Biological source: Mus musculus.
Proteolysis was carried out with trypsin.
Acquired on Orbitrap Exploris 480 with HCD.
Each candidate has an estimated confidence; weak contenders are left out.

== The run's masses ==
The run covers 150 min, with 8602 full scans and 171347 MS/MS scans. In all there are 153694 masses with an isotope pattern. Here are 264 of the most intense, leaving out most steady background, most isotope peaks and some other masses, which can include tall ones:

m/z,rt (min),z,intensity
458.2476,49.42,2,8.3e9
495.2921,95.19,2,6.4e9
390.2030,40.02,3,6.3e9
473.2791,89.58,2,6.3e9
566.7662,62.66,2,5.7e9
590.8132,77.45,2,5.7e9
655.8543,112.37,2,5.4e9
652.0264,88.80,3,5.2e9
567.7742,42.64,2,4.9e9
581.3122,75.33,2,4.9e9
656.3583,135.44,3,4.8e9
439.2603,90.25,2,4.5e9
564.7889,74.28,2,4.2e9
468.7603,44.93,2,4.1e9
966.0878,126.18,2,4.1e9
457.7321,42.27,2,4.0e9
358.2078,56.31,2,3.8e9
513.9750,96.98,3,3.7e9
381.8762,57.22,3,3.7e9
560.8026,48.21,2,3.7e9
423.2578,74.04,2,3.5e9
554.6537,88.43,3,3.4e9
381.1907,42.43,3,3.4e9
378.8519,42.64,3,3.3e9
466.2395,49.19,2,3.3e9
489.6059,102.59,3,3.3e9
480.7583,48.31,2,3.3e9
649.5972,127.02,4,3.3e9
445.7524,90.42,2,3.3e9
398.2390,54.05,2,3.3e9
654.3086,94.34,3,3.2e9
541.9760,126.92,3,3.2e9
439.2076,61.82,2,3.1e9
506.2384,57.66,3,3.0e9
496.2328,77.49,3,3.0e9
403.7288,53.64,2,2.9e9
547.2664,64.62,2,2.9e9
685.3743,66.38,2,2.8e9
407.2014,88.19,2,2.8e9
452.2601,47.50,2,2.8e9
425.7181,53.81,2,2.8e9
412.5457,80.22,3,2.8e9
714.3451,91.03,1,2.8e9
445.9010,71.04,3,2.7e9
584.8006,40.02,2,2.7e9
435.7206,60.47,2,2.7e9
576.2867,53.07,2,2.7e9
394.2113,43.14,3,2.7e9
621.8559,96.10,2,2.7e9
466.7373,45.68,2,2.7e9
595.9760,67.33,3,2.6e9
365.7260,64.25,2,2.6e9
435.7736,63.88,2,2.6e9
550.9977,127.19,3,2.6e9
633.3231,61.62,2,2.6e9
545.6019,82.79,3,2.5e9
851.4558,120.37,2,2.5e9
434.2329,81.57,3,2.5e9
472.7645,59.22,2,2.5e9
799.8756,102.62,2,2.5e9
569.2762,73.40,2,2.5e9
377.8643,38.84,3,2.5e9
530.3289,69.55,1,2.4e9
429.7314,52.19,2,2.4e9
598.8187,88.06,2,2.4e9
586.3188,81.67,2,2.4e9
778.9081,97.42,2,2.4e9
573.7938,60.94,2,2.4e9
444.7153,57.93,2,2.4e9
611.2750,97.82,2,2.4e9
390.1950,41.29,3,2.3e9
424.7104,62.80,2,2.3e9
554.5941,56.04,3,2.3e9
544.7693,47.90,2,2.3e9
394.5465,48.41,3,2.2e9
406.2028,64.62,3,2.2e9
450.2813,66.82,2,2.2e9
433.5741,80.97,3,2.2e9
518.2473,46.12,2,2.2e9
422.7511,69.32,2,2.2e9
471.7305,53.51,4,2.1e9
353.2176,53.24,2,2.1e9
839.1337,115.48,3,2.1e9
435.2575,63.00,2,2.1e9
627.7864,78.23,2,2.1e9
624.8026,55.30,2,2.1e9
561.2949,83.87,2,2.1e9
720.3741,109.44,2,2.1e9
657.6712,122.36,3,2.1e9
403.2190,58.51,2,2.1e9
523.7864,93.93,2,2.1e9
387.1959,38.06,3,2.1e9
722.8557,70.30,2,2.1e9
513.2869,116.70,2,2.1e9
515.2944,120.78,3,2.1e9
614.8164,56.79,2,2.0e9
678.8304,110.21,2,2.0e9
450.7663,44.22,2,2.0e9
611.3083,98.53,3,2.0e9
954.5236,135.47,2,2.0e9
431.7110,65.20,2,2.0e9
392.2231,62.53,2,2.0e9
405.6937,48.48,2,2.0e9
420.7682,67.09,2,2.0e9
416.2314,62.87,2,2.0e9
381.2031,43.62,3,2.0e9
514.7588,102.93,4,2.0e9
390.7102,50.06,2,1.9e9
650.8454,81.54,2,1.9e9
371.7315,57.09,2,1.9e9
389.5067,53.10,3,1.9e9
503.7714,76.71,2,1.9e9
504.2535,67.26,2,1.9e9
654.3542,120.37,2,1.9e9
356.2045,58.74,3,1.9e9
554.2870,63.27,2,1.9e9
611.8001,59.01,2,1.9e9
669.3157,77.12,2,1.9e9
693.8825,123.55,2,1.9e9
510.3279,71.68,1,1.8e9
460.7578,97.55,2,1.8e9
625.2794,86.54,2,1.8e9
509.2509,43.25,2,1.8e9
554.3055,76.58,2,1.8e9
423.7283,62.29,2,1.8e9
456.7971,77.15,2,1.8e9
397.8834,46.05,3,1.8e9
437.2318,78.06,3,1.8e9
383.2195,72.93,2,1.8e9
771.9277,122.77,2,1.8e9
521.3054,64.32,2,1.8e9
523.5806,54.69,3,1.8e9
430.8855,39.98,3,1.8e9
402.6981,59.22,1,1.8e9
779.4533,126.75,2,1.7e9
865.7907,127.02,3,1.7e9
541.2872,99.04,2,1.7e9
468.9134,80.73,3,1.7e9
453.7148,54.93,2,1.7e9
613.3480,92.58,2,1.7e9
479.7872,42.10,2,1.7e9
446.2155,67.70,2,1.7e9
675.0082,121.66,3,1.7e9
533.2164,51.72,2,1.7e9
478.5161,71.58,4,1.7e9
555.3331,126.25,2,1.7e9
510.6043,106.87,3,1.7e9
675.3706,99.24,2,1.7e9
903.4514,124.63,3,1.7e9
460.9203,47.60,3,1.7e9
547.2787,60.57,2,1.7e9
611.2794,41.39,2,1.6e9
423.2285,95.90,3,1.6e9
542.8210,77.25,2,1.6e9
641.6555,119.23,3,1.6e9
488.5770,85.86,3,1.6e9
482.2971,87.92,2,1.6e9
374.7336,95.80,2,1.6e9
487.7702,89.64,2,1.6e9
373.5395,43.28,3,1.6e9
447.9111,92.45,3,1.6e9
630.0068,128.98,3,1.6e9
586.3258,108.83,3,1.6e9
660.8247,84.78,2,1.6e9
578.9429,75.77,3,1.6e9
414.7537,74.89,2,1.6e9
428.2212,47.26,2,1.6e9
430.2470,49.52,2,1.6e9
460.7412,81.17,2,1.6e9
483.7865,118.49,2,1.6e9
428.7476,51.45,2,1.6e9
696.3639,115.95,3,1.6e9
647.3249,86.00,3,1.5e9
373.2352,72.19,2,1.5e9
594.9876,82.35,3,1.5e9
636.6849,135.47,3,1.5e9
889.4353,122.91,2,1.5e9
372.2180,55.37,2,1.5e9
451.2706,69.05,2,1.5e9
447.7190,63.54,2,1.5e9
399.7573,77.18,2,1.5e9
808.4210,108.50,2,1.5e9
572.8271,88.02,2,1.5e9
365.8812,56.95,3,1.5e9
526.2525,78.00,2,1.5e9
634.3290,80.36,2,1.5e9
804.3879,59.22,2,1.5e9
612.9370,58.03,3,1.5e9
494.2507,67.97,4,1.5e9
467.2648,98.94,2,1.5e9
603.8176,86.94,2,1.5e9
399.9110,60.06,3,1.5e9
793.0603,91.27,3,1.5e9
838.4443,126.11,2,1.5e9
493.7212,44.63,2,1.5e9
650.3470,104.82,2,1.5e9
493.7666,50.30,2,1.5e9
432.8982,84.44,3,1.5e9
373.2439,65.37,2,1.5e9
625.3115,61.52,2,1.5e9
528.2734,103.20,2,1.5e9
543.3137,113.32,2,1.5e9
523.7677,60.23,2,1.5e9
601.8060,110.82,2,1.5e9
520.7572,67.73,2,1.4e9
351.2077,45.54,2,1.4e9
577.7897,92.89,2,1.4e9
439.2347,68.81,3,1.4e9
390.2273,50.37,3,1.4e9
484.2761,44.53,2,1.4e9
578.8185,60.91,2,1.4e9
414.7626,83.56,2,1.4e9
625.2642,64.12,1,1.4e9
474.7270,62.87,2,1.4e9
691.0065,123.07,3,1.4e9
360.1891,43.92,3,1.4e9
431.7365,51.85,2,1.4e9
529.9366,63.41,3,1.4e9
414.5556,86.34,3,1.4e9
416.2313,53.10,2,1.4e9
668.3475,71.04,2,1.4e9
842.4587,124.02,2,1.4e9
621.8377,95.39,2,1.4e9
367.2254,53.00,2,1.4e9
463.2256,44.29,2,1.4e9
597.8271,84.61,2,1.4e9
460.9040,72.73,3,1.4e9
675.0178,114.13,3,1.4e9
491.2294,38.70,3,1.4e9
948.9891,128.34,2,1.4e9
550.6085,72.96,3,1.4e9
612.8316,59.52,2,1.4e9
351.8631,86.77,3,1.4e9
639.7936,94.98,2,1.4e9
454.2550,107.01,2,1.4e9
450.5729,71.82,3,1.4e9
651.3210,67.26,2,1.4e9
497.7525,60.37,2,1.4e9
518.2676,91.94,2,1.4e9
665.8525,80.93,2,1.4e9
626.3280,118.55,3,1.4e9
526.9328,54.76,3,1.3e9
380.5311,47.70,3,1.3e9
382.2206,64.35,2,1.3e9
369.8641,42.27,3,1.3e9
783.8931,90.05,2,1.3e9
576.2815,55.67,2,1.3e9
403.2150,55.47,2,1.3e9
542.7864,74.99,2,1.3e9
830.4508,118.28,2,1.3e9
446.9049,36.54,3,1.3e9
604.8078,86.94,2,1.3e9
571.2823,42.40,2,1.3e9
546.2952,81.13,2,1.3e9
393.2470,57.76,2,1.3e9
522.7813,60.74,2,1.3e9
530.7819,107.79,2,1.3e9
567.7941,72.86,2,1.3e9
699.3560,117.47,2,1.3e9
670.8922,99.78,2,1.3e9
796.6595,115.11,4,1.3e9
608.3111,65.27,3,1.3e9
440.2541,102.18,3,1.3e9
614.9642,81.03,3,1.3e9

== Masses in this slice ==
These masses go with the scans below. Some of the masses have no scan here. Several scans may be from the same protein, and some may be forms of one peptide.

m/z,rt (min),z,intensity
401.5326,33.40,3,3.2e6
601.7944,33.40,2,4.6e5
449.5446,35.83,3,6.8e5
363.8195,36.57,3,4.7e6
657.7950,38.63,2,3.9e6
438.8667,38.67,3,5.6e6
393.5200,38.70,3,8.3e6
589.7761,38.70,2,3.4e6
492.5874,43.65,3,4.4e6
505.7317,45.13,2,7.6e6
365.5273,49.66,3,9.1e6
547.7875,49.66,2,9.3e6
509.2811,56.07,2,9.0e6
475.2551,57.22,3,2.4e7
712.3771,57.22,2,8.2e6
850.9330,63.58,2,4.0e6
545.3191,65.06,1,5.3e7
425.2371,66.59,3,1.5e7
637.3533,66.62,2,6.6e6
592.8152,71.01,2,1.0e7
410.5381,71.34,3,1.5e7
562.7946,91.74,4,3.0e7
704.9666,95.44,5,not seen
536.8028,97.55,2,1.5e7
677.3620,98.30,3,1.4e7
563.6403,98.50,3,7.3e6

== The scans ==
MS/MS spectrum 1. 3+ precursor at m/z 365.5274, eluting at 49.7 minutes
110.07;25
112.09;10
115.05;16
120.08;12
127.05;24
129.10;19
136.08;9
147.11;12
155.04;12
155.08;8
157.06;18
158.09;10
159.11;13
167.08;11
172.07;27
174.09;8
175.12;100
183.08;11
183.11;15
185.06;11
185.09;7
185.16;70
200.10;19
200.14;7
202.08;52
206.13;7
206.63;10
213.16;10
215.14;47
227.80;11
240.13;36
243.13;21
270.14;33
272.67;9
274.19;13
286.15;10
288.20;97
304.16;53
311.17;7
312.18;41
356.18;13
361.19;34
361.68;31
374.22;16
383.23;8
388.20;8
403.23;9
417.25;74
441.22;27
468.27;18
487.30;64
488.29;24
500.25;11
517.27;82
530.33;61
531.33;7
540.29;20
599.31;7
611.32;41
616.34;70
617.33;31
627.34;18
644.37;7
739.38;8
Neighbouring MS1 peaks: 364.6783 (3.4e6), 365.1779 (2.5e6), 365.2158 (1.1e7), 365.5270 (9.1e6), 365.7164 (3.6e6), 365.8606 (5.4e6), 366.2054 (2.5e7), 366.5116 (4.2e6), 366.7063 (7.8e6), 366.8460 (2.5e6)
Fragment matches:
| m/z | ion |
|---|---|
| 175.12 | y(1)+ |
| 611.32 | y(5)+ |
| 312.18 | y(2)+ |
| 361.19 | y(6)-H2O++ |
| 361.68 | y(6)-NH3++ |
| 441.22 | y(3)+ |
| 172.07 | b(2)+ |
| 110.07 | imm(H) |
| 540.29 | y(4)+ |
| 155.04 | b(2)-NH3+ |
| 112.09 | imm(R-NH3) |
| 158.09 | y(1)-NH3+ |
| 739.38 | y(6)+ |
Peptide: GNLAQAVEHR, almost certain, 99%

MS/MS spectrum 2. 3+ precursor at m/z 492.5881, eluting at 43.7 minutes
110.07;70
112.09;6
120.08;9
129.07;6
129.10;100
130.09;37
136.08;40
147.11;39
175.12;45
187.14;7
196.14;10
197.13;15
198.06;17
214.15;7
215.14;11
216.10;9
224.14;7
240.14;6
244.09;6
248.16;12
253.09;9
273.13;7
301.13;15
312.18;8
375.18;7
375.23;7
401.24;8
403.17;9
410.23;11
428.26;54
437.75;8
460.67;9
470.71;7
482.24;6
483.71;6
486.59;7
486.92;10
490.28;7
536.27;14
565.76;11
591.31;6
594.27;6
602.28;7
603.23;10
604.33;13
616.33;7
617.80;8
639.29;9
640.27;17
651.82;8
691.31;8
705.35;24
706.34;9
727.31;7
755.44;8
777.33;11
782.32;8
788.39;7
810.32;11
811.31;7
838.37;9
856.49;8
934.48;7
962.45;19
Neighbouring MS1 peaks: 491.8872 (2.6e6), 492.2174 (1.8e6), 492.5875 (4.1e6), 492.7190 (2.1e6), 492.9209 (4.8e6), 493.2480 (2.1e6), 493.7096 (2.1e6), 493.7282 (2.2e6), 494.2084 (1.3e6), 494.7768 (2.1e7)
Fragment matches:
| m/z | ion |
|---|---|
| 129.10 | y(1)-H2O+ |
| 110.07 | imm(H) |
| 136.08 | imm(Y) |
| 147.11 | y(1)+ |
| 130.09 | y(1)-NH3+ |
| 640.27 | b(5)-NH3+ |
| 536.27 | y(9)++ |
| 604.33 | y(5)+ |
| 248.16 | y(2)+ |
| 410.23 | y(7)++ |
| 486.92 | parent-NH3+++ |
| 639.29 | b(5)-H2O+ |
| 617.80 | y(10)++ |
| 214.15 | a(2)+ |
| 224.14 | b(2)-H2O+ |
| 934.48 | y(8)+ |
| 486.59 | parent-H2O+++ |
| 727.31 | b(6)-NH3+ |
| 490.28 | y(4)+ |
Peptide: QLYHDSKNELTK, almost certain, 99%

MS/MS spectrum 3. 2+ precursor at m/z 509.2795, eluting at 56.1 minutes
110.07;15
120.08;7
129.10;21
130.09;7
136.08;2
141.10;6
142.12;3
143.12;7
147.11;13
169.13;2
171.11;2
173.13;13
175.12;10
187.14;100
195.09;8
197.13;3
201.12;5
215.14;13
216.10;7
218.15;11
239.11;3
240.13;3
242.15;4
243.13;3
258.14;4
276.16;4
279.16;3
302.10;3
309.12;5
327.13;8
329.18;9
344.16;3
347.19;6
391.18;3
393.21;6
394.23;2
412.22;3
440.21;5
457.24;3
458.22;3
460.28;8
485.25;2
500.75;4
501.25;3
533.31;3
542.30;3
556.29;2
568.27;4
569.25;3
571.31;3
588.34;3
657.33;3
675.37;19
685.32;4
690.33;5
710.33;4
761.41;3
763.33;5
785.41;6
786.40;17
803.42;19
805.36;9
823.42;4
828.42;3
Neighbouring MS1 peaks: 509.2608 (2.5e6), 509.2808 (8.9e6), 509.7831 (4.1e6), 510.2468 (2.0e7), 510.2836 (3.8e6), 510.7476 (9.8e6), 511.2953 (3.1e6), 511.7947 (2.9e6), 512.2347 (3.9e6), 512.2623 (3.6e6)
Fragment matches:
| m/z | ion |
|---|---|
| 187.14 | a(2)+ |
| 129.10 | y(1)-H2O+ |
| 675.37 | y(6)+ |
| 803.42 | y(7)+ |
| 786.40 | y(7)-NH3+ |
| 215.14 | b(2)+ |
| 147.11 | y(1)+ |
| 218.15 | y(2)+ |
| 329.18 | y(3)-H2O+ |
| 460.28 | y(4)+ |
| 216.10 | QS internal |
| 130.09 | y(1)-NH3+ |
| 785.41 | y(7)-H2O+ |
| 393.21 | y(7)-H2O++ |
| 347.19 | y(3)+ |
| 201.12 | y(2)-NH3+ |
| 242.15 | LQ internal |
| 197.13 | b(2)-H2O+ |
| 344.16 | QSQ internal |
| 412.22 | b(4)-H2O+ |
| 571.31 | y(5)-NH3+ |
| 458.22 | SQLE internal |
| 243.13 | LE internal |
| 457.24 | LQSQ internal |
Peptide: TLQSQLEAK, almost certain, 99%

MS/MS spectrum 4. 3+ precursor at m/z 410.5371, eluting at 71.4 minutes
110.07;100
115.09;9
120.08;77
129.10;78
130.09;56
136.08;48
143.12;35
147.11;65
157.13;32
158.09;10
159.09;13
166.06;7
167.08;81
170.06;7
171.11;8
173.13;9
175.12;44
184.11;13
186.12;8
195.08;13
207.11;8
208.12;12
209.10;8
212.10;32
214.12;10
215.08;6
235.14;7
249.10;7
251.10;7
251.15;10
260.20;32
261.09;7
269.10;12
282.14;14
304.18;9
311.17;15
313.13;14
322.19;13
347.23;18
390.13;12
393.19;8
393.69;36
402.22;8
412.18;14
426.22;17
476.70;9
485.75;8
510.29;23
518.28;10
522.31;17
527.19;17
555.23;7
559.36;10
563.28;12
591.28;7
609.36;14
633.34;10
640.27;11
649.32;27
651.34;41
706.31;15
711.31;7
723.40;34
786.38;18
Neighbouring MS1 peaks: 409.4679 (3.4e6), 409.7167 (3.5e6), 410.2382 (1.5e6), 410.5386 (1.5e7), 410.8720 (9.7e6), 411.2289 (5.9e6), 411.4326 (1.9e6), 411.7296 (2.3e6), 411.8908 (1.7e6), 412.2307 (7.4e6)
Fragment matches:
| m/z | ion |
|---|---|
| 110.07 | imm(H) |
| 129.10 | y(1)-H2O+ |
| 147.11 | y(1)+ |
| 130.09 | y(1)-NH3+ |
| 393.69 | y(6)++ |
| 260.20 | y(2)+ |
| 649.32 | y(5)+ |
| 786.38 | y(6)+ |
| 527.19 | HMEE internal |
| 426.22 | b(4)-H2O+ |
| 282.14 | b(5)-H2O++ |
| 313.13 | b(3)-H2O+ |
| 412.18 | b(7)-H2O++ |
| 322.19 | AIH internal |
| 563.28 | b(5)-H2O+ |
| 390.13 | MEE internal |
| 518.28 | y(4)+ |
| 476.70 | b(8)-H2O++ |
| 485.75 | y(8)++ |
Peptide: QMAIHMEELK, almost certain, 99%

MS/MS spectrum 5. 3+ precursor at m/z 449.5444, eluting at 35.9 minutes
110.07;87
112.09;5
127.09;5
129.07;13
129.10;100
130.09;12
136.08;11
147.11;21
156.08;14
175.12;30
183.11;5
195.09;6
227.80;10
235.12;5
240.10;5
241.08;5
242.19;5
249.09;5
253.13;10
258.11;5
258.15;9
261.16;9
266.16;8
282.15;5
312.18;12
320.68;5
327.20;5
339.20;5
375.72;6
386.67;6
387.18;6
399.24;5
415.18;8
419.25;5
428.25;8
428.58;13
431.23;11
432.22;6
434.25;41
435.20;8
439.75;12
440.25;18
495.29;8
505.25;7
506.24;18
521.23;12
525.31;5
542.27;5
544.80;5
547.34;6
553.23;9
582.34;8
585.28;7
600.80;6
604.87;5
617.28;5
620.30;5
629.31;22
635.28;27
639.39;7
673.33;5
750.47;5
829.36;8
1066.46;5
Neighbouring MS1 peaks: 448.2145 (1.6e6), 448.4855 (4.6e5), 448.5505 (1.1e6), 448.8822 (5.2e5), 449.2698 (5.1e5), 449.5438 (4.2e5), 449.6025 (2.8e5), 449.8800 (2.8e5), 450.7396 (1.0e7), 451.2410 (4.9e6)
Fragment matches:
| m/z | ion |
|---|---|
| 110.07 | imm(H) |
| 175.12 | y(1)+ |
| 635.28 | y(5)+ |
| 506.24 | y(4)+ |
| 521.23 | y(9)-CH4SO++ |
| 553.23 | y(9)++ |
| 415.18 | y(7)++ |
| 435.20 | y(3)+ |
| 829.36 | y(7)+ |
| 386.67 | y(6)++ |
| 112.09 | imm(R-NH3) |
| 242.19 | b(2)+ |
Peptide: LKM(ox)EGHEAMER, almost certain, 99%

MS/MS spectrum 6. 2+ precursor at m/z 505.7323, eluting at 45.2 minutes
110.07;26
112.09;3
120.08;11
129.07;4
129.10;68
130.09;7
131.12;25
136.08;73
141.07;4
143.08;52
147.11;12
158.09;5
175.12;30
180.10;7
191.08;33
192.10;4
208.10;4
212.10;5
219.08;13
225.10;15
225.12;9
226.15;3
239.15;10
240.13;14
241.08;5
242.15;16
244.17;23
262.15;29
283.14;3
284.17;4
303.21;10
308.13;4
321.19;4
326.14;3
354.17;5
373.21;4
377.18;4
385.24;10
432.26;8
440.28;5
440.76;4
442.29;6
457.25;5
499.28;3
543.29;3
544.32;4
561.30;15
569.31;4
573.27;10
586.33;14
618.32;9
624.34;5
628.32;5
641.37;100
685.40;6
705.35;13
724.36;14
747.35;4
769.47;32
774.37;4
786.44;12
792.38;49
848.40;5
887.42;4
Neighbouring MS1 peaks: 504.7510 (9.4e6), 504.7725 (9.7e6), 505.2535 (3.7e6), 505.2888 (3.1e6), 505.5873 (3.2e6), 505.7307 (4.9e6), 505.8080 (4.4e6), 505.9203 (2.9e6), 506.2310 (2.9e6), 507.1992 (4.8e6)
Fragment matches:
| m/z | ion |
|---|---|
| 792.38 | y(7)+ |
| 191.08 | a(2)+ |
| 175.12 | y(1)+ |
| 262.15 | y(2)+ |
| 705.35 | y(6)+ |
| 219.08 | b(2)+ |
| 618.32 | y(5)+ |
| 158.09 | y(1)-NH3+ |
| 774.37 | y(7)-H2O+ |
| 377.18 | y(3)+ |
| 112.09 | imm(R-NH3) |
Peptide: SMSSLQDSR, almost certain, 99%

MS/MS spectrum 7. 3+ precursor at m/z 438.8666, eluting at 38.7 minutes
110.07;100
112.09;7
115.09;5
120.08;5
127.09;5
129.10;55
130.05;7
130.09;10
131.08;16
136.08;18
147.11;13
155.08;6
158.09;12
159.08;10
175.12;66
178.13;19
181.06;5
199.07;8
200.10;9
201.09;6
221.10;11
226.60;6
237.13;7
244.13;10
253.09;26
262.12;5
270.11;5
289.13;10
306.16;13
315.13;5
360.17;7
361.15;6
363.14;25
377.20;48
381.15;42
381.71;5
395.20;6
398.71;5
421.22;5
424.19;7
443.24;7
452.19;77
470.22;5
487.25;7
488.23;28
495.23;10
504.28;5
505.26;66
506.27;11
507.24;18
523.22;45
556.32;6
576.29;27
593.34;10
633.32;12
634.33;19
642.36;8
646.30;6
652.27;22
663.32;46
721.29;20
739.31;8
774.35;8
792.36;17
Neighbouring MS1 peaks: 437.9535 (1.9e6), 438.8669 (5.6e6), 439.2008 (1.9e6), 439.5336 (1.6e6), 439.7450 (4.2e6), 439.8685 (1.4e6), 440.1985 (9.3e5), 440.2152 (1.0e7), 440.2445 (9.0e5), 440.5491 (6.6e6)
Fragment matches:
| m/z | ion |
|---|---|
| 110.07 | imm(H) |
| 452.19 | b(4)+ |
| 175.12 | y(1)+ |
| 505.26 | y(4)+ |
| 377.20 | y(3)+ |
| 663.32 | y(6)+ |
| 523.22 | b(5)+ |
| 381.15 | b(3)+ |
| 488.23 | y(4)-NH3+ |
| 576.29 | y(5)+ |
| 253.09 | b(2)+ |
| 363.14 | b(3)-H2O+ |
| 652.27 | b(6)+ |
| 721.29 | b(7)-H2O+ |
| 792.36 | y(7)+ |
| 131.08 | SA-CO internal |
| 306.16 | y(2)+ |
| 158.09 | y(1)-NH3+ |
| 289.13 | y(2)-NH3+ |
| 495.23 | a(5)+ |
| 159.08 | SA internal |
| 200.10 | QA internal |
| 774.35 | y(7)-H2O+ |
| 112.09 | imm(R-NH3) |
| 487.25 | y(4)-H2O+ |
| 360.17 | y(3)-NH3+ |
| 424.19 | a(4)+ |
| 201.09 | AE internal |
| 361.15 | b(7)-H2O++ |
| 226.60 | b(4)++ |
| 646.30 | y(6)-NH3+ |
| 315.13 | DQA internal |
| 262.12 | b(5)++ |
Peptide: HDQAAESAQAMR, almost certain, 99%

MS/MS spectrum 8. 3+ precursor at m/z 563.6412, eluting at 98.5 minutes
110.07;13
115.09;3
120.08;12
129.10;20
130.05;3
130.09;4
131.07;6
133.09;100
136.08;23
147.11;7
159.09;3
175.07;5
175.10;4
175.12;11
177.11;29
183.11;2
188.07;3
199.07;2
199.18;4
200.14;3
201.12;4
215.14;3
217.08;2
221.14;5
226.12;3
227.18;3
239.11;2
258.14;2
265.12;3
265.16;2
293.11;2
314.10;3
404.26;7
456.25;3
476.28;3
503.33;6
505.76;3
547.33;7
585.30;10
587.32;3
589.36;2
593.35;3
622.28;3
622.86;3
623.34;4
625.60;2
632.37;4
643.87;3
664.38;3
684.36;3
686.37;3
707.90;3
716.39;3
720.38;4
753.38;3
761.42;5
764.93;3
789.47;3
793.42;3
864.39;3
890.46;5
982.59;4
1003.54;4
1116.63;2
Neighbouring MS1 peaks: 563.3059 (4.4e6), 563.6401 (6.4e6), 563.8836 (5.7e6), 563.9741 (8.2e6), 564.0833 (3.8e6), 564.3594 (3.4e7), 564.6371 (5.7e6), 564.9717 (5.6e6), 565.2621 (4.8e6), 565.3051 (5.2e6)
Fragment matches:
| m/z | ion |
|---|---|
| 175.12 | y(1)+ |
| 404.26 | y(3)+ |
| 503.33 | y(4)+ |
| 890.46 | y(7)+ |
| 175.07 | a(2)+ |
| 761.42 | y(6)+ |
| 632.37 | y(5)+ |
| 1003.54 | y(8)+ |
| 314.10 | b(3)-H2O+ |
| 622.86 | y(10)++ |
| 686.37 | b(6)+ |
| 1116.63 | y(9)+ |
Peptide: DSELKLLEEEVTKR, highly likely, 90%

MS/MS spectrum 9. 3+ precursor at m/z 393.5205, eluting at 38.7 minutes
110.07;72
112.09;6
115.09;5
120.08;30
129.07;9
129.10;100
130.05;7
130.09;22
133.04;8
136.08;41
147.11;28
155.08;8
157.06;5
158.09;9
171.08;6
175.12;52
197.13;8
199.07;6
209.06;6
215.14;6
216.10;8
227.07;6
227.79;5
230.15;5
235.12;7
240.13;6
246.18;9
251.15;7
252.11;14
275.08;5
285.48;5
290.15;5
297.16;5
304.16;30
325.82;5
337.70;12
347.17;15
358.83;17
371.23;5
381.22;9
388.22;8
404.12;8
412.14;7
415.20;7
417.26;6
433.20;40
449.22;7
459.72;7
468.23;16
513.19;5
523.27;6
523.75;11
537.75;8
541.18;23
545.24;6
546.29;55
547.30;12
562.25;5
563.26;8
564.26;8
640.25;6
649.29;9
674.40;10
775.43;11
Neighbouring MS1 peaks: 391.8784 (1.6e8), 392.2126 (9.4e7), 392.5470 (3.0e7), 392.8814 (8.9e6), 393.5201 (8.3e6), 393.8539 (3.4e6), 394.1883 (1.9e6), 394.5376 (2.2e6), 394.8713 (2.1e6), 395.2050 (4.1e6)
Fragment matches:
| m/z | ion |
|---|---|
| 546.29 | y(4)+ |
| 175.12 | y(1)+ |
| 433.20 | y(3)+ |
| 304.16 | y(2)+ |
| 468.23 | y(7)++ |
| 337.70 | y(5)++ |
| 523.75 | y(8)-H2O++ |
| 775.43 | y(6)+ |
| 158.09 | y(1)-NH3+ |
| 404.12 | b(3)+ |
| 388.22 | y(6)++ |
| 133.04 | imm(C(cam)) |
| 216.10 | a(2)+ |
| 459.72 | y(7)-NH3++ |
| 415.20 | y(3)-H2O+ |
| 227.07 | b(2)-NH3+ |
| 112.09 | imm(R-NH3) |
| 371.23 | KLE internal |
Peptide: NEC(cam)TKLEER, almost certain, 99%

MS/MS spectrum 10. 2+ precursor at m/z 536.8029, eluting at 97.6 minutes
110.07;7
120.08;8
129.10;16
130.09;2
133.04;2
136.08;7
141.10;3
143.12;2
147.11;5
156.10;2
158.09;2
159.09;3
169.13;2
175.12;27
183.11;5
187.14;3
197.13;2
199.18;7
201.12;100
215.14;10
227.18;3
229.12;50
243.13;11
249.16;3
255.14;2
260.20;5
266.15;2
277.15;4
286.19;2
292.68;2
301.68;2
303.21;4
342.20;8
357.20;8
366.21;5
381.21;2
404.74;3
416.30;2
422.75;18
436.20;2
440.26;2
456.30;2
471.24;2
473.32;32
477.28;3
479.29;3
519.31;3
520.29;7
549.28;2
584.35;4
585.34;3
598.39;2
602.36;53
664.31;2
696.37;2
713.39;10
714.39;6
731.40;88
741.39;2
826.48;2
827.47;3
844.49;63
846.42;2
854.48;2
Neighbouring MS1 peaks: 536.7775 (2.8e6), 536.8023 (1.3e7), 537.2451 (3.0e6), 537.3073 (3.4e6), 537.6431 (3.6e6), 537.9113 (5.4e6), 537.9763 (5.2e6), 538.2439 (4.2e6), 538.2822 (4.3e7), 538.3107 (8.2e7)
Fragment matches:
| m/z | ion |
|---|---|
| 201.12 | a(2)+ |
| 731.40 | y(6)+ |
| 844.49 | y(7)+ |
| 602.36 | y(5)+ |
| 229.12 | b(2)+ |
| 422.75 | y(7)++ |
| 129.10 | y(1)-H2O+ |
| 243.13 | EL internal |
| 713.39 | y(6)-H2O+ |
| 215.14 | EL-CO internal |
| 357.20 | y(6)-H2O++ |
| 342.20 | b(3)+ |
| 147.11 | y(1)+ |
| 366.21 | y(6)++ |
| 584.35 | y(5)-H2O+ |
| 303.21 | y(2)+ |
| 827.47 | y(7)-NH3+ |
| 301.68 | y(5)++ |
| 286.19 | y(2)-NH3+ |
| 826.48 | y(7)-H2O+ |
| 292.68 | y(5)-H2O++ |
| 130.09 | y(1)-NH3+ |
| 471.24 | b(4)+ |
Peptide: VELEVAERK, highly likely, 95%

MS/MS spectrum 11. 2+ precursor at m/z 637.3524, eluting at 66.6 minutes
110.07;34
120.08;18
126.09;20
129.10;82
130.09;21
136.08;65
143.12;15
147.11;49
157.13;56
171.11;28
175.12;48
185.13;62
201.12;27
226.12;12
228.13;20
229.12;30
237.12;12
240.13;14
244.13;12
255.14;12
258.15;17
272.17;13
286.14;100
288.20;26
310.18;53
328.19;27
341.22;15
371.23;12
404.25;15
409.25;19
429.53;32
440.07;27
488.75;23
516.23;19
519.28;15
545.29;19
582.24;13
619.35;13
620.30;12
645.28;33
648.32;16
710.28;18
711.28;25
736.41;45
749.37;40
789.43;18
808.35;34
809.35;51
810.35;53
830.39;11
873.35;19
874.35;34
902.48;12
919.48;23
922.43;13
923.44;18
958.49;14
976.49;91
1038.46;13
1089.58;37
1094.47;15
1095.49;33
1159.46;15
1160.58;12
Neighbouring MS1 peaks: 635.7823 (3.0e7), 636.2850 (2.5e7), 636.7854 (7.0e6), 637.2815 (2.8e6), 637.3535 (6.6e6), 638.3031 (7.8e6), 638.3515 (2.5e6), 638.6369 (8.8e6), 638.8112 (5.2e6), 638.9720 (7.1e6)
Fragment matches:
| m/z | ion |
|---|---|
| 976.49 | y(9)+ |
| 129.10 | y(1)-H2O+ |
| 185.13 | b(2)+ |
| 157.13 | a(2)+ |
| 147.11 | y(1)+ |
| 749.37 | y(6)+ |
| 1089.58 | y(10)+ |
| 488.75 | y(9)++ |
| 919.48 | y(8)+ |
| 130.09 | y(1)-NH3+ |
| 228.13 | LGG internal |
| 545.29 | y(10)++ |
| 648.32 | y(5)+ |
| 404.25 | y(3)+ |
| 519.28 | y(4)+ |
| 341.22 | LGGL internal |
| 958.49 | y(9)-H2O+ |
Peptide: LALGGLTEDKEK, almost certain, 99%

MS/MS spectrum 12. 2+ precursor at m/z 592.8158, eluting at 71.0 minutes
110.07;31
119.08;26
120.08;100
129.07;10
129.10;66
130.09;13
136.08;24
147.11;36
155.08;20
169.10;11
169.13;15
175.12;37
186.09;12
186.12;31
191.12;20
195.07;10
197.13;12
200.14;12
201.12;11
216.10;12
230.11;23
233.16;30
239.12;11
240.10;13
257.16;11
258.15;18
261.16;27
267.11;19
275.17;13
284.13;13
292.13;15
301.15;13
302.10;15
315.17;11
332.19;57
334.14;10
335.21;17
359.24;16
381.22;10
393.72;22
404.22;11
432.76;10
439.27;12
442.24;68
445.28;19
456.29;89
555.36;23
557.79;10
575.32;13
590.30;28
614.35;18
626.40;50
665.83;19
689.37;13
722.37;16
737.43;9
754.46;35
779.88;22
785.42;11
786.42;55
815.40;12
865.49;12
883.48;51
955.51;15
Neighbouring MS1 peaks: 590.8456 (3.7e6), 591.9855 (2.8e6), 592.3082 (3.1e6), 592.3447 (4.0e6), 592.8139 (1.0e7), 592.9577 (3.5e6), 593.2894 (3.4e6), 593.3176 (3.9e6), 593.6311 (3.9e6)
Fragment matches:
| m/z | ion |
|---|---|
| 129.10 | y(1)-H2O+ |
| 786.42 | b(7)-H2O+ |
| 147.11 | y(1)+ |
| 136.08 | imm(Y) |
| 230.11 | b(2)+ |
| 955.51 | y(8)+ |
| 130.09 | y(1)-NH3+ |
| 284.13 | b(3)-NH3+ |
| 301.15 | b(3)+ |
| 200.14 | y(2)-H2O+ |
| 201.12 | y(2)-NH3+ |
| 785.42 | y(6)+ |
| 381.22 | y(3)+ |
Peptide: TQAVYQIYAK, highly likely, 95%

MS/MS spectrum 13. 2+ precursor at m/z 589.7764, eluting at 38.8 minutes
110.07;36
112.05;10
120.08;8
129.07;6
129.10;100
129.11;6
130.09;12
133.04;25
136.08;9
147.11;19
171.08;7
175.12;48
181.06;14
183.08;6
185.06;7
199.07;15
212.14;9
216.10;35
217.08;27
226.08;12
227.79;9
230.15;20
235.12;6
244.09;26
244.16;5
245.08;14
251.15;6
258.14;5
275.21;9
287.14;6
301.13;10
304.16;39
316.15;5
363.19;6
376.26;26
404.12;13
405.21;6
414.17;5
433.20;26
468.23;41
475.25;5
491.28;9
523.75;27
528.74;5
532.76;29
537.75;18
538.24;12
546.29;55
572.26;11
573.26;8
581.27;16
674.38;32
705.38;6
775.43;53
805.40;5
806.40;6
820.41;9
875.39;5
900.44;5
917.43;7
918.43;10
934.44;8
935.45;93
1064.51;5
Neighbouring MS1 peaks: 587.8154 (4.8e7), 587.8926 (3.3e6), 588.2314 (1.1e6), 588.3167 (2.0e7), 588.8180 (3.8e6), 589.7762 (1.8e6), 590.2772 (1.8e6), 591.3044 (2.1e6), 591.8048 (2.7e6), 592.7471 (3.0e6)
Same neutral mass as scan 9, at another charge and at about the same time. The peaks in common include that scan's b(3)+, y(1)+, y(2)+, y(3)+, y(4)+, y(6)+ and y(7)++.
Fragment matches:
| m/z | ion |
|---|---|
| 935.45 | y(7)+ |
| 546.29 | y(4)+ |
| 775.43 | y(6)+ |
| 175.12 | y(1)+ |
| 468.23 | y(7)++ |
| 304.16 | y(2)+ |
| 216.10 | a(2)+ |
| 674.38 | y(5)+ |
| 532.76 | y(8)++ |
| 523.75 | y(8)-H2O++ |
| 244.09 | b(2)+ |
| 433.20 | y(3)+ |
| 133.04 | imm(C(cam)) |
| 230.15 | TK internal |
| 581.27 | parent-NH3++ |
| 404.12 | b(3)+ |
| 226.08 | b(2)-H2O+ |
| 918.43 | y(7)-NH3+ |
| 212.14 | TK-H2O internal |
| 129.11 | imm(R) |
| 287.14 | y(2)-NH3+ |
| 1064.51 | y(8)+ |
| 875.39 | b(7)+ |
Peptide: NEC(cam)TKLEER, almost certain, 99%

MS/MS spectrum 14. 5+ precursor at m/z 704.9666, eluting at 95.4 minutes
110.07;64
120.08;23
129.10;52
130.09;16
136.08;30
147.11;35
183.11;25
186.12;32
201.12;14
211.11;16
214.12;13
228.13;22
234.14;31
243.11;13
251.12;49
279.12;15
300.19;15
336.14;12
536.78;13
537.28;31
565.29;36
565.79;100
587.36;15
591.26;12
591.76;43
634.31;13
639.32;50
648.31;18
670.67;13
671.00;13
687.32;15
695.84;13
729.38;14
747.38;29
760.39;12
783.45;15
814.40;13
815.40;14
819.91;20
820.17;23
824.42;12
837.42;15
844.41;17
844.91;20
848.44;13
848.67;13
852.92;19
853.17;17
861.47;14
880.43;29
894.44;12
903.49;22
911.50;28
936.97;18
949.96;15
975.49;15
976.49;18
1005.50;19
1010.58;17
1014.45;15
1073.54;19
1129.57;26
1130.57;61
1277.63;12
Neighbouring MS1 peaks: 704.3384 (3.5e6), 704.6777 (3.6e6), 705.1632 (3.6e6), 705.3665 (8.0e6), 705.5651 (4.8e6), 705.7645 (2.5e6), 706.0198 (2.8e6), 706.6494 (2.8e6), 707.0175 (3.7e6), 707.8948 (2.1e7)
Fragment matches:
| m/z | ion |
|---|---|
| 110.07 | imm(H) |
| 129.10 | y(1)-H2O+ |
| 147.11 | y(1)+ |
| 234.14 | y(2)+ |
| 880.43 | y(16)++ |
| 228.13 | b(2)+ |
| 903.49 | y(8)+ |
| 1005.50 | y(18)++ |
| 936.97 | y(17)++ |
| 211.11 | b(2)-NH3+ |
| 130.09 | y(1)-NH3+ |
| 975.49 | y(26)+++ |
| 634.31 | b(11)-H2O++ |
| 670.67 | y(18)+++ |
Peptide: LNQQLTSKDEQLLHLSSELESSHNQVQSISK, highly likely, 90%

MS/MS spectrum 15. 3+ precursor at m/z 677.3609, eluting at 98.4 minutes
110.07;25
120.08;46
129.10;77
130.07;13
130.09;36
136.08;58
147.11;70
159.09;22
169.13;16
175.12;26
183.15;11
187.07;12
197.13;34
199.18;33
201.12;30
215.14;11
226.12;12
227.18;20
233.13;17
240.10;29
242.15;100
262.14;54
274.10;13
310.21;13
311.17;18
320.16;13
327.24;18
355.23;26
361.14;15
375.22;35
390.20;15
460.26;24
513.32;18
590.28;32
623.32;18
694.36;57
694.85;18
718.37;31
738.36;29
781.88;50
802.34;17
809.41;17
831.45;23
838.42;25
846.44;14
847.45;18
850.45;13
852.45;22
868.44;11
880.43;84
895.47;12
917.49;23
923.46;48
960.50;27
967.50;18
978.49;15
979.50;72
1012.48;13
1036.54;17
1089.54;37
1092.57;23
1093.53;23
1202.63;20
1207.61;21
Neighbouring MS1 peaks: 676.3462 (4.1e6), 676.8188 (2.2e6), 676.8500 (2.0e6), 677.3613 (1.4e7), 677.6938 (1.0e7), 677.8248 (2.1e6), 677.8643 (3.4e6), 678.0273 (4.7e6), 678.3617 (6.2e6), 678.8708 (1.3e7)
Fragment matches:
| m/z | ion |
|---|---|
| 242.15 | b(3)+ |
| 129.10 | y(1)-H2O+ |
| 147.11 | y(1)+ |
| 781.88 | y(14)++ |
| 1089.54 | y(9)+ |
| 130.09 | y(1)-NH3+ |
| 590.28 | y(5)+ |
| 718.37 | y(6)+ |
| 738.36 | y(13)++ |
| 960.50 | y(8)+ |
| 355.23 | b(4)+ |
| 838.42 | y(15)++ |
| 831.45 | y(7)+ |
| 1202.63 | y(10)+ |
| 327.24 | a(4)+ |
| 694.85 | y(12)++ |
| 361.14 | SSGE internal |
| 390.20 | y(3)+ |
| 274.10 | SGE internal |
Peptide: GALLLSSGELEELKAENEK, almost certain, 99%

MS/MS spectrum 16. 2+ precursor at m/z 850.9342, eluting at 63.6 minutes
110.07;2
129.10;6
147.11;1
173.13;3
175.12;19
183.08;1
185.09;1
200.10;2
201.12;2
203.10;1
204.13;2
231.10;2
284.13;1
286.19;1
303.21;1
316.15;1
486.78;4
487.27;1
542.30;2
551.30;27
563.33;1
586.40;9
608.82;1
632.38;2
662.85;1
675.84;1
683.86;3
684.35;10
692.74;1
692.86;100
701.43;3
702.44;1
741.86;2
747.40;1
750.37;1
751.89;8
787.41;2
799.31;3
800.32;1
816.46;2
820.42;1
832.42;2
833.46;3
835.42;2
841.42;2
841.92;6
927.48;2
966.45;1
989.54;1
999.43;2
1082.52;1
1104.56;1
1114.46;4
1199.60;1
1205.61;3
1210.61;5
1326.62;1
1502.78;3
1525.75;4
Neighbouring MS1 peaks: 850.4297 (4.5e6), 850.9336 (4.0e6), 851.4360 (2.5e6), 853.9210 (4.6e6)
Fragment matches:
| m/z | ion |
|---|---|
| 692.86 | y(12)++ |
| 551.30 | y(9)++ |
| 175.12 | y(1)+ |
| 684.35 | y(12)-NH3++ |
| 586.40 | y(5)+ |
| 841.92 | parent-NH3++ |
| 1114.46 | b(10)+ |
| 486.78 | y(8)++ |
| 1525.75 | b(14)+ |
| 701.43 | y(6)+ |
| 173.13 | a(2)+ |
| 683.86 | y(12)-H2O++ |
| 816.46 | y(7)+ |
| 841.42 | parent-H2O++ |
| 542.30 | y(9)-H2O++ |
| 201.12 | b(2)+ |
| 999.43 | b(9)+ |
| 741.86 | y(13)-NH3++ |
| 303.21 | y(2)+ |
| 316.15 | b(3)+ |
| 608.82 | y(10)++ |
| 750.37 | y(13)++ |
| 284.13 | DPA internal |
| 1326.62 | b(12)+ |
| 1199.60 | y(10)-NH3+ |
| 286.19 | y(2)-NH3+ |
Peptide: SLDPADERDDVLAKR as its M+1 isotope, almost certain, 99%

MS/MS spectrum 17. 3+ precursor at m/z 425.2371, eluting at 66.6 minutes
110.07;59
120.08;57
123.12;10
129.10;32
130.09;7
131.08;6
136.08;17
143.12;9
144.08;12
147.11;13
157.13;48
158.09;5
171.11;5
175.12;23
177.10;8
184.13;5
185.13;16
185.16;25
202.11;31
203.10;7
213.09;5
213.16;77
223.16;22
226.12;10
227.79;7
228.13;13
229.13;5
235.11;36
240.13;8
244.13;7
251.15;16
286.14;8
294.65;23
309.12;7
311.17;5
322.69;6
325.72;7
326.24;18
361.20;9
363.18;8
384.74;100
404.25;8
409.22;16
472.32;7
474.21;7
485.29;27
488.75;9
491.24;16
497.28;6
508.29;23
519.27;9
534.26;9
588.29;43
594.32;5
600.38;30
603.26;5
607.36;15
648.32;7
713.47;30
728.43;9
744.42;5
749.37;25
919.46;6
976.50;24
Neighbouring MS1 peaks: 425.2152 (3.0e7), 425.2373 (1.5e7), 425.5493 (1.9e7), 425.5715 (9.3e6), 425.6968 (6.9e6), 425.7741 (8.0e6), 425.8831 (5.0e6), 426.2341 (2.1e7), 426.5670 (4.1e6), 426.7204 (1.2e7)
Same neutral mass as scan 11, at another charge and at about the same time. Shared peaks include that scan's y(1)+, y(3)+, y(4)+, y(5)+, y(6)+, y(8)+, y(9)+ and y(9)++.
Fragment matches:
| m/z | ion |
|---|---|
| 157.13 | a(2)+ |
| 129.10 | y(1)-H2O+ |
| 749.37 | y(6)+ |
| 976.50 | y(9)+ |
| 185.13 | b(2)+ |
| 147.11 | y(1)+ |
| 488.75 | y(9)++ |
| 519.27 | y(4)+ |
| 404.25 | y(3)+ |
| 648.32 | y(5)+ |
| 130.09 | y(1)-NH3+ |
| 919.46 | y(8)+ |
Peptide: LALGGLTEDKEK, almost certain, 99%

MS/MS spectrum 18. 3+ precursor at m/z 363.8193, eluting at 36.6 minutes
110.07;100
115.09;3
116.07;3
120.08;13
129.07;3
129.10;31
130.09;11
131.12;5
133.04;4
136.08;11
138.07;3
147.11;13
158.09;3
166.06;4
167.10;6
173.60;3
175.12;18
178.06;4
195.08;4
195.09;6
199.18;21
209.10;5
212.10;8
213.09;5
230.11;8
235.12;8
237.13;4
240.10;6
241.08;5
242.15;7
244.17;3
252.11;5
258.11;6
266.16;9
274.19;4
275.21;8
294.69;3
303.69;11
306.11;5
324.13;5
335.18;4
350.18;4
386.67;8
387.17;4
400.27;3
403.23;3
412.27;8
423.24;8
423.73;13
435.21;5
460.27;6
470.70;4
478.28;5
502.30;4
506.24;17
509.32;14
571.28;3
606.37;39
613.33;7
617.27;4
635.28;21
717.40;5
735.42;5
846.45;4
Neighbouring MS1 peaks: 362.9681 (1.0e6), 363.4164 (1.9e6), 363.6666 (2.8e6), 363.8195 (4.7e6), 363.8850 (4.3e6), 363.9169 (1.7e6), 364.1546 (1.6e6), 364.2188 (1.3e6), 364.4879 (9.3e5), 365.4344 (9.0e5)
Relative to scan 5, the neutral mass is about 257.18 Da lighter. Shared peaks include scan 5's y(1)+, y(4)+, y(5)+ and y(6)++.
Fragment matches:
| m/z | ion |
|---|---|
| 110.07 | imm(H) |
| 635.28 | y(5)+ |
| 175.12 | y(1)+ |
| 506.24 | y(4)+ |
| 386.67 | y(6)++ |
| 324.13 | EGH internal |
| 209.10 | y(3)-H2O++ |
| 470.70 | y(8)-H2O++ |
| 617.27 | y(5)-H2O+ |
| 158.09 | y(1)-NH3+ |
Peptide: MEGHEAMER, almost certain, 98%
Likely interfering peptide: IIQEPPHKK (3+), giving y(1)+ 147.11, y(2)+ 275.21, y(3)+ 412.27, y(4)+ 509.32, y(5)+ 606.37, y(6)+ 735.42

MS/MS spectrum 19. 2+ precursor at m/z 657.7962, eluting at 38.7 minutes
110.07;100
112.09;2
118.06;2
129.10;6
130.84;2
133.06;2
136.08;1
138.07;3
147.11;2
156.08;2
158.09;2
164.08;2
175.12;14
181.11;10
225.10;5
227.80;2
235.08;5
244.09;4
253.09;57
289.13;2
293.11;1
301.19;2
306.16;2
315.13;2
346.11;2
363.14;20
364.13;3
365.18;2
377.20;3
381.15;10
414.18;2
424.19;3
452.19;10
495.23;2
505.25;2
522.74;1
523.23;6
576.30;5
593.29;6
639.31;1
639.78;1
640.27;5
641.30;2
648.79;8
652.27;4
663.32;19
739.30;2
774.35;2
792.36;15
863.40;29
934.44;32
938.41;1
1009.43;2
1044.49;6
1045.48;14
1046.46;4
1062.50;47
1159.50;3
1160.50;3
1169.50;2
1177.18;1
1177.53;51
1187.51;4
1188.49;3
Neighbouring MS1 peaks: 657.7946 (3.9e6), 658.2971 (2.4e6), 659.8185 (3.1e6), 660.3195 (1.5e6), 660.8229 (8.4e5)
The same neutral mass as scan 7, in a different charge state and at about the same time. Shared peaks include that scan's b(6)+, y(1)+, y(2)+, y(3)+, y(4)+, y(5)+, y(6)+ and y(7)+.
Fragment matches:
| m/z | ion |
|---|---|
| 110.07 | imm(H) |
| 253.09 | b(2)+ |
| 1177.53 | y(11)+ |
| 1062.50 | y(10)+ |
| 934.44 | y(9)+ |
| 863.40 | y(8)+ |
| 363.14 | b(3)-H2O+ |
| 663.32 | y(6)+ |
| 792.36 | y(7)+ |
| 175.12 | y(1)+ |
| 1045.48 | y(10)-NH3+ |
| 452.19 | b(4)+ |
| 381.15 | b(3)+ |
| 648.79 | parent-H2O++ |
| 1044.49 | y(10)-H2O+ |
| 523.23 | b(5)+ |
| 225.10 | a(2)+ |
| 235.08 | b(2)-H2O+ |
| 576.30 | y(5)+ |
| 244.09 | DQ internal |
| 652.27 | b(6)+ |
| 1160.50 | y(11)-NH3+ |
| 424.19 | a(4)+ |
| 377.20 | y(3)+ |
| 1159.50 | y(11)-H2O+ |
| 289.13 | y(2)-NH3+ |
| 315.13 | DQA internal |
| 158.09 | y(1)-NH3+ |
| 774.35 | y(7)-H2O+ |
| 739.30 | b(7)+ |
| 505.25 | y(4)+ |
| 495.23 | a(5)+ |
| 306.16 | y(2)+ |
| 112.09 | imm(R-NH3) |
| 1009.43 | b(10)+ |
| 522.74 | y(10)-H2O++ |
| 938.41 | b(9)+ |
Peptide: HDQAAESAQAMR, almost certain, 99%

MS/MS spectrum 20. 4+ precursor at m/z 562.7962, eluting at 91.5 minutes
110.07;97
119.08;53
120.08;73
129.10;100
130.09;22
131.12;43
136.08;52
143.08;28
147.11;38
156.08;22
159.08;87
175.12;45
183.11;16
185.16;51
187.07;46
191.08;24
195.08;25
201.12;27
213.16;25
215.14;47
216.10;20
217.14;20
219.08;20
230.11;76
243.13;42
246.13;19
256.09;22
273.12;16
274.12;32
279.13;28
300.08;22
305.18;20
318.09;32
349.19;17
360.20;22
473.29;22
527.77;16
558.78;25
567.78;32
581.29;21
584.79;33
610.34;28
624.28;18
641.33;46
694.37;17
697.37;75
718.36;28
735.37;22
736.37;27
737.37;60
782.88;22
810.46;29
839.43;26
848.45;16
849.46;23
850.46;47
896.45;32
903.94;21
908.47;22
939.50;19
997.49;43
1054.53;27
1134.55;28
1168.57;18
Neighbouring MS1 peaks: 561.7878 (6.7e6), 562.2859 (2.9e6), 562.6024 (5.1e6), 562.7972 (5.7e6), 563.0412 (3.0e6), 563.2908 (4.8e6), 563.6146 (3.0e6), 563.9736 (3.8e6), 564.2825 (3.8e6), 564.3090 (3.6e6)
Fragment matches:
| m/z | ion |
|---|---|
| 110.07 | imm(H) |
| 230.11 | b(2)+ |
| 136.08 | imm(Y) |
| 175.12 | y(1)+ |
| 997.49 | y(8)+ |
| 896.45 | y(7)+ |
| 567.78 | y(9)++ |
| 1134.55 | y(9)+ |
| 718.36 | y(12)++ |
| 839.43 | y(14)++ |
| 558.78 | y(9)-H2O++ |
| 782.88 | y(13)++ |
| 903.94 | y(15)++ |
Peptide: TQVLELETSLHTAEETYKR, highly likely, 90%

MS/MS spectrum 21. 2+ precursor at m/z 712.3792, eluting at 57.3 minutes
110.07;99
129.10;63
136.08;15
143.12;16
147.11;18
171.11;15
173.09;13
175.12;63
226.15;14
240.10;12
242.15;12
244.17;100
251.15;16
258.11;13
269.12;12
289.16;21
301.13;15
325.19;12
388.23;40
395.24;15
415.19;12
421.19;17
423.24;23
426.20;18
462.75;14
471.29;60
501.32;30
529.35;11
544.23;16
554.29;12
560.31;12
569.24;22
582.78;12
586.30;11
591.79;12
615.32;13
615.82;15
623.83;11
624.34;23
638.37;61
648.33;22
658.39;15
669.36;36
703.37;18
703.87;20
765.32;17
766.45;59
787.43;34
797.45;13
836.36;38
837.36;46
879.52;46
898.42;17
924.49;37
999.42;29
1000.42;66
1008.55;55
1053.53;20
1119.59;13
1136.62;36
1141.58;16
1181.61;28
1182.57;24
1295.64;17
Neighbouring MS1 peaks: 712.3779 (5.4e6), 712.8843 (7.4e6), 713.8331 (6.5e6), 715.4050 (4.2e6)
Fragment matches:
| m/z | ion |
|---|---|
| 110.07 | imm(H) |
| 175.12 | y(1)+ |
| 924.49 | y(8)+ |
| 787.43 | y(7)+ |
| 1182.57 | y(10)+ |
| 648.33 | y(11)++ |
| 1053.53 | y(9)+ |
| 703.87 | parent-NH3++ |
| 703.37 | parent-H2O++ |
| 1295.64 | y(11)+ |
| 658.39 | y(6)+ |
| 462.75 | y(8)++ |
| 591.79 | y(10)++ |
| 582.78 | y(10)-H2O++ |
| 529.35 | y(5)+ |
Peptide: KLEEHEEALLGR, almost certain, 99%
Likely interfering peptide: TALHYAAASDMDR (2+), giving b(2)+ 173.09, y(3)+ 421.19, b(4)+ 423.24, b(5)+ 586.30, y(7)+ 765.32, y(8)+ 836.36, y(9)+ 999.42

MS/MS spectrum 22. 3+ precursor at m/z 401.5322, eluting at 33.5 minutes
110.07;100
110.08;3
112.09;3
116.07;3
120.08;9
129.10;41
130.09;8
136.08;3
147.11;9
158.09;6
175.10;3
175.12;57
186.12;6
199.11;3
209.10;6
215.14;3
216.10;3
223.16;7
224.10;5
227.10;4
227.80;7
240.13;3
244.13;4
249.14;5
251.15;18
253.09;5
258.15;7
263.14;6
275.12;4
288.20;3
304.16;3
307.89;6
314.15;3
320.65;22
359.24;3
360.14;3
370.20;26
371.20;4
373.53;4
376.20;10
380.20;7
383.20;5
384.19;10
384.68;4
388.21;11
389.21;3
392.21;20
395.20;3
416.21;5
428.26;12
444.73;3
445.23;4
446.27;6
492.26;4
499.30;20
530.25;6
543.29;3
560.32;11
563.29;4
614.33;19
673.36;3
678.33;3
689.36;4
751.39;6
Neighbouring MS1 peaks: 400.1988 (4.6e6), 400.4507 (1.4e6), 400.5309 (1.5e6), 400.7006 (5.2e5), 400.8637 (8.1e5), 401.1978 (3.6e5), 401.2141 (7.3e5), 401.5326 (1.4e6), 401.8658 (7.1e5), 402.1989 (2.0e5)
Fragment matches:
| m/z | ion |
|---|---|
| 110.07 | imm(H) |
| 175.12 | y(1)+ |
| 370.20 | b(3)-H2O+ |
| 320.65 | b(5)++ |
| 499.30 | y(5)-CH4SO+ |
| 614.33 | y(6)-CH4SO+ |
| 251.15 | b(2)+ |
| 428.26 | y(4)-CH4SO+ |
| 388.21 | b(3)+ |
| 380.20 | parent-CH4SO+++ |
| 258.15 | y(2)-CH4SO+ |
| 223.16 | a(2)+ |
| 263.14 | b(4)++ |
| 751.39 | y(7)-CH4SO+ |
| 158.09 | y(1)-NH3+ |
| 253.09 | HD internal |
| 563.29 | y(5)+ |
| 275.12 | HH internal |
| 492.26 | y(4)+ |
| 384.68 | b(7)++ |
| 678.33 | y(6)+ |
| 112.09 | imm(R-NH3) |
Peptide: HLHHDAGIM(ox)R, almost certain, 99%

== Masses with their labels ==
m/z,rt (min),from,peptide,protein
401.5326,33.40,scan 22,HLHHDAGIM(ox)R,Golgb1
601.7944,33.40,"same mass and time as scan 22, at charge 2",HLHHDAGIM(ox)R,Golgb1
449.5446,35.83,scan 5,LKM(ox)EGHEAMER,Gatad2b
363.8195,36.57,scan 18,MEGHEAMER,Gatad2b
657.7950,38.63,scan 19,HDQAAESAQAMR,Golgb1
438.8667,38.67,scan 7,HDQAAESAQAMR,Golgb1
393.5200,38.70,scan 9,NEC(cam)TKLEER,Golgb1
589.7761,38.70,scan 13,NEC(cam)TKLEER,Golgb1
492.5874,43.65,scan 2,QLYHDSKNELTK,Golgb1
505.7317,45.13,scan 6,SMSSLQDSR,Golgb1
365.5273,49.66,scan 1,GNLAQAVEHR,Golgb1
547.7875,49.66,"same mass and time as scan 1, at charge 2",GNLAQAVEHR,Golgb1
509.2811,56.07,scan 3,TLQSQLEAK,Golgb1
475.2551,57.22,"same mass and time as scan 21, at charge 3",KLEEHEEALLGR,Golgb1
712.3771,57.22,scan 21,KLEEHEEALLGR,Golgb1
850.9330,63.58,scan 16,SLDPADERDDVLAKR as its M+1 isotope,Gatad2b
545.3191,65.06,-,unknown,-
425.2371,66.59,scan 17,LALGGLTEDKEK,Golgb1
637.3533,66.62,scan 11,LALGGLTEDKEK,Golgb1
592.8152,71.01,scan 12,TQAVYQIYAK,Dpy19l3
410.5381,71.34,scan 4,QMAIHMEELK,Golgb1
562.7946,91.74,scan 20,TQVLELETSLHTAEETYKR,Golgb1
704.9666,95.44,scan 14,LNQQLTSKDEQLLHLSSELESSHNQVQSISK,Golgb1
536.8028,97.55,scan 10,VELEVAERK,Golgb1
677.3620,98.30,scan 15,GALLLSSGELEELKAENEK,Golgb1
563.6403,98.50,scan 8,DSELKLLEEEVTKR,Golgb1

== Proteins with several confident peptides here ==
- Scans 1, 2, 3, 4, 6, 7, 8, 9, 10, 11, 13, 14, 15, 17, 19, 20, 21 and 22: 15 peptides of Golgb1 protein (Golgb1, B2RWW2). These scans cover residues 268-279, 332-340, 418-429, 493-511, 692-710, 836-844, 1563-1574, 1869-1882, 2049-2058, 2230-2239, 2286-2297, 2555-2563, 2667-2676, 2720-2728 and 2785-2815 of its 3238 residues.
- Scans 5, 16 and 18: 3 peptides of Transcriptional repressor p66-beta (Gatad2b, Q8VHR5). These scans cover residues 17-42 of its 594 residues.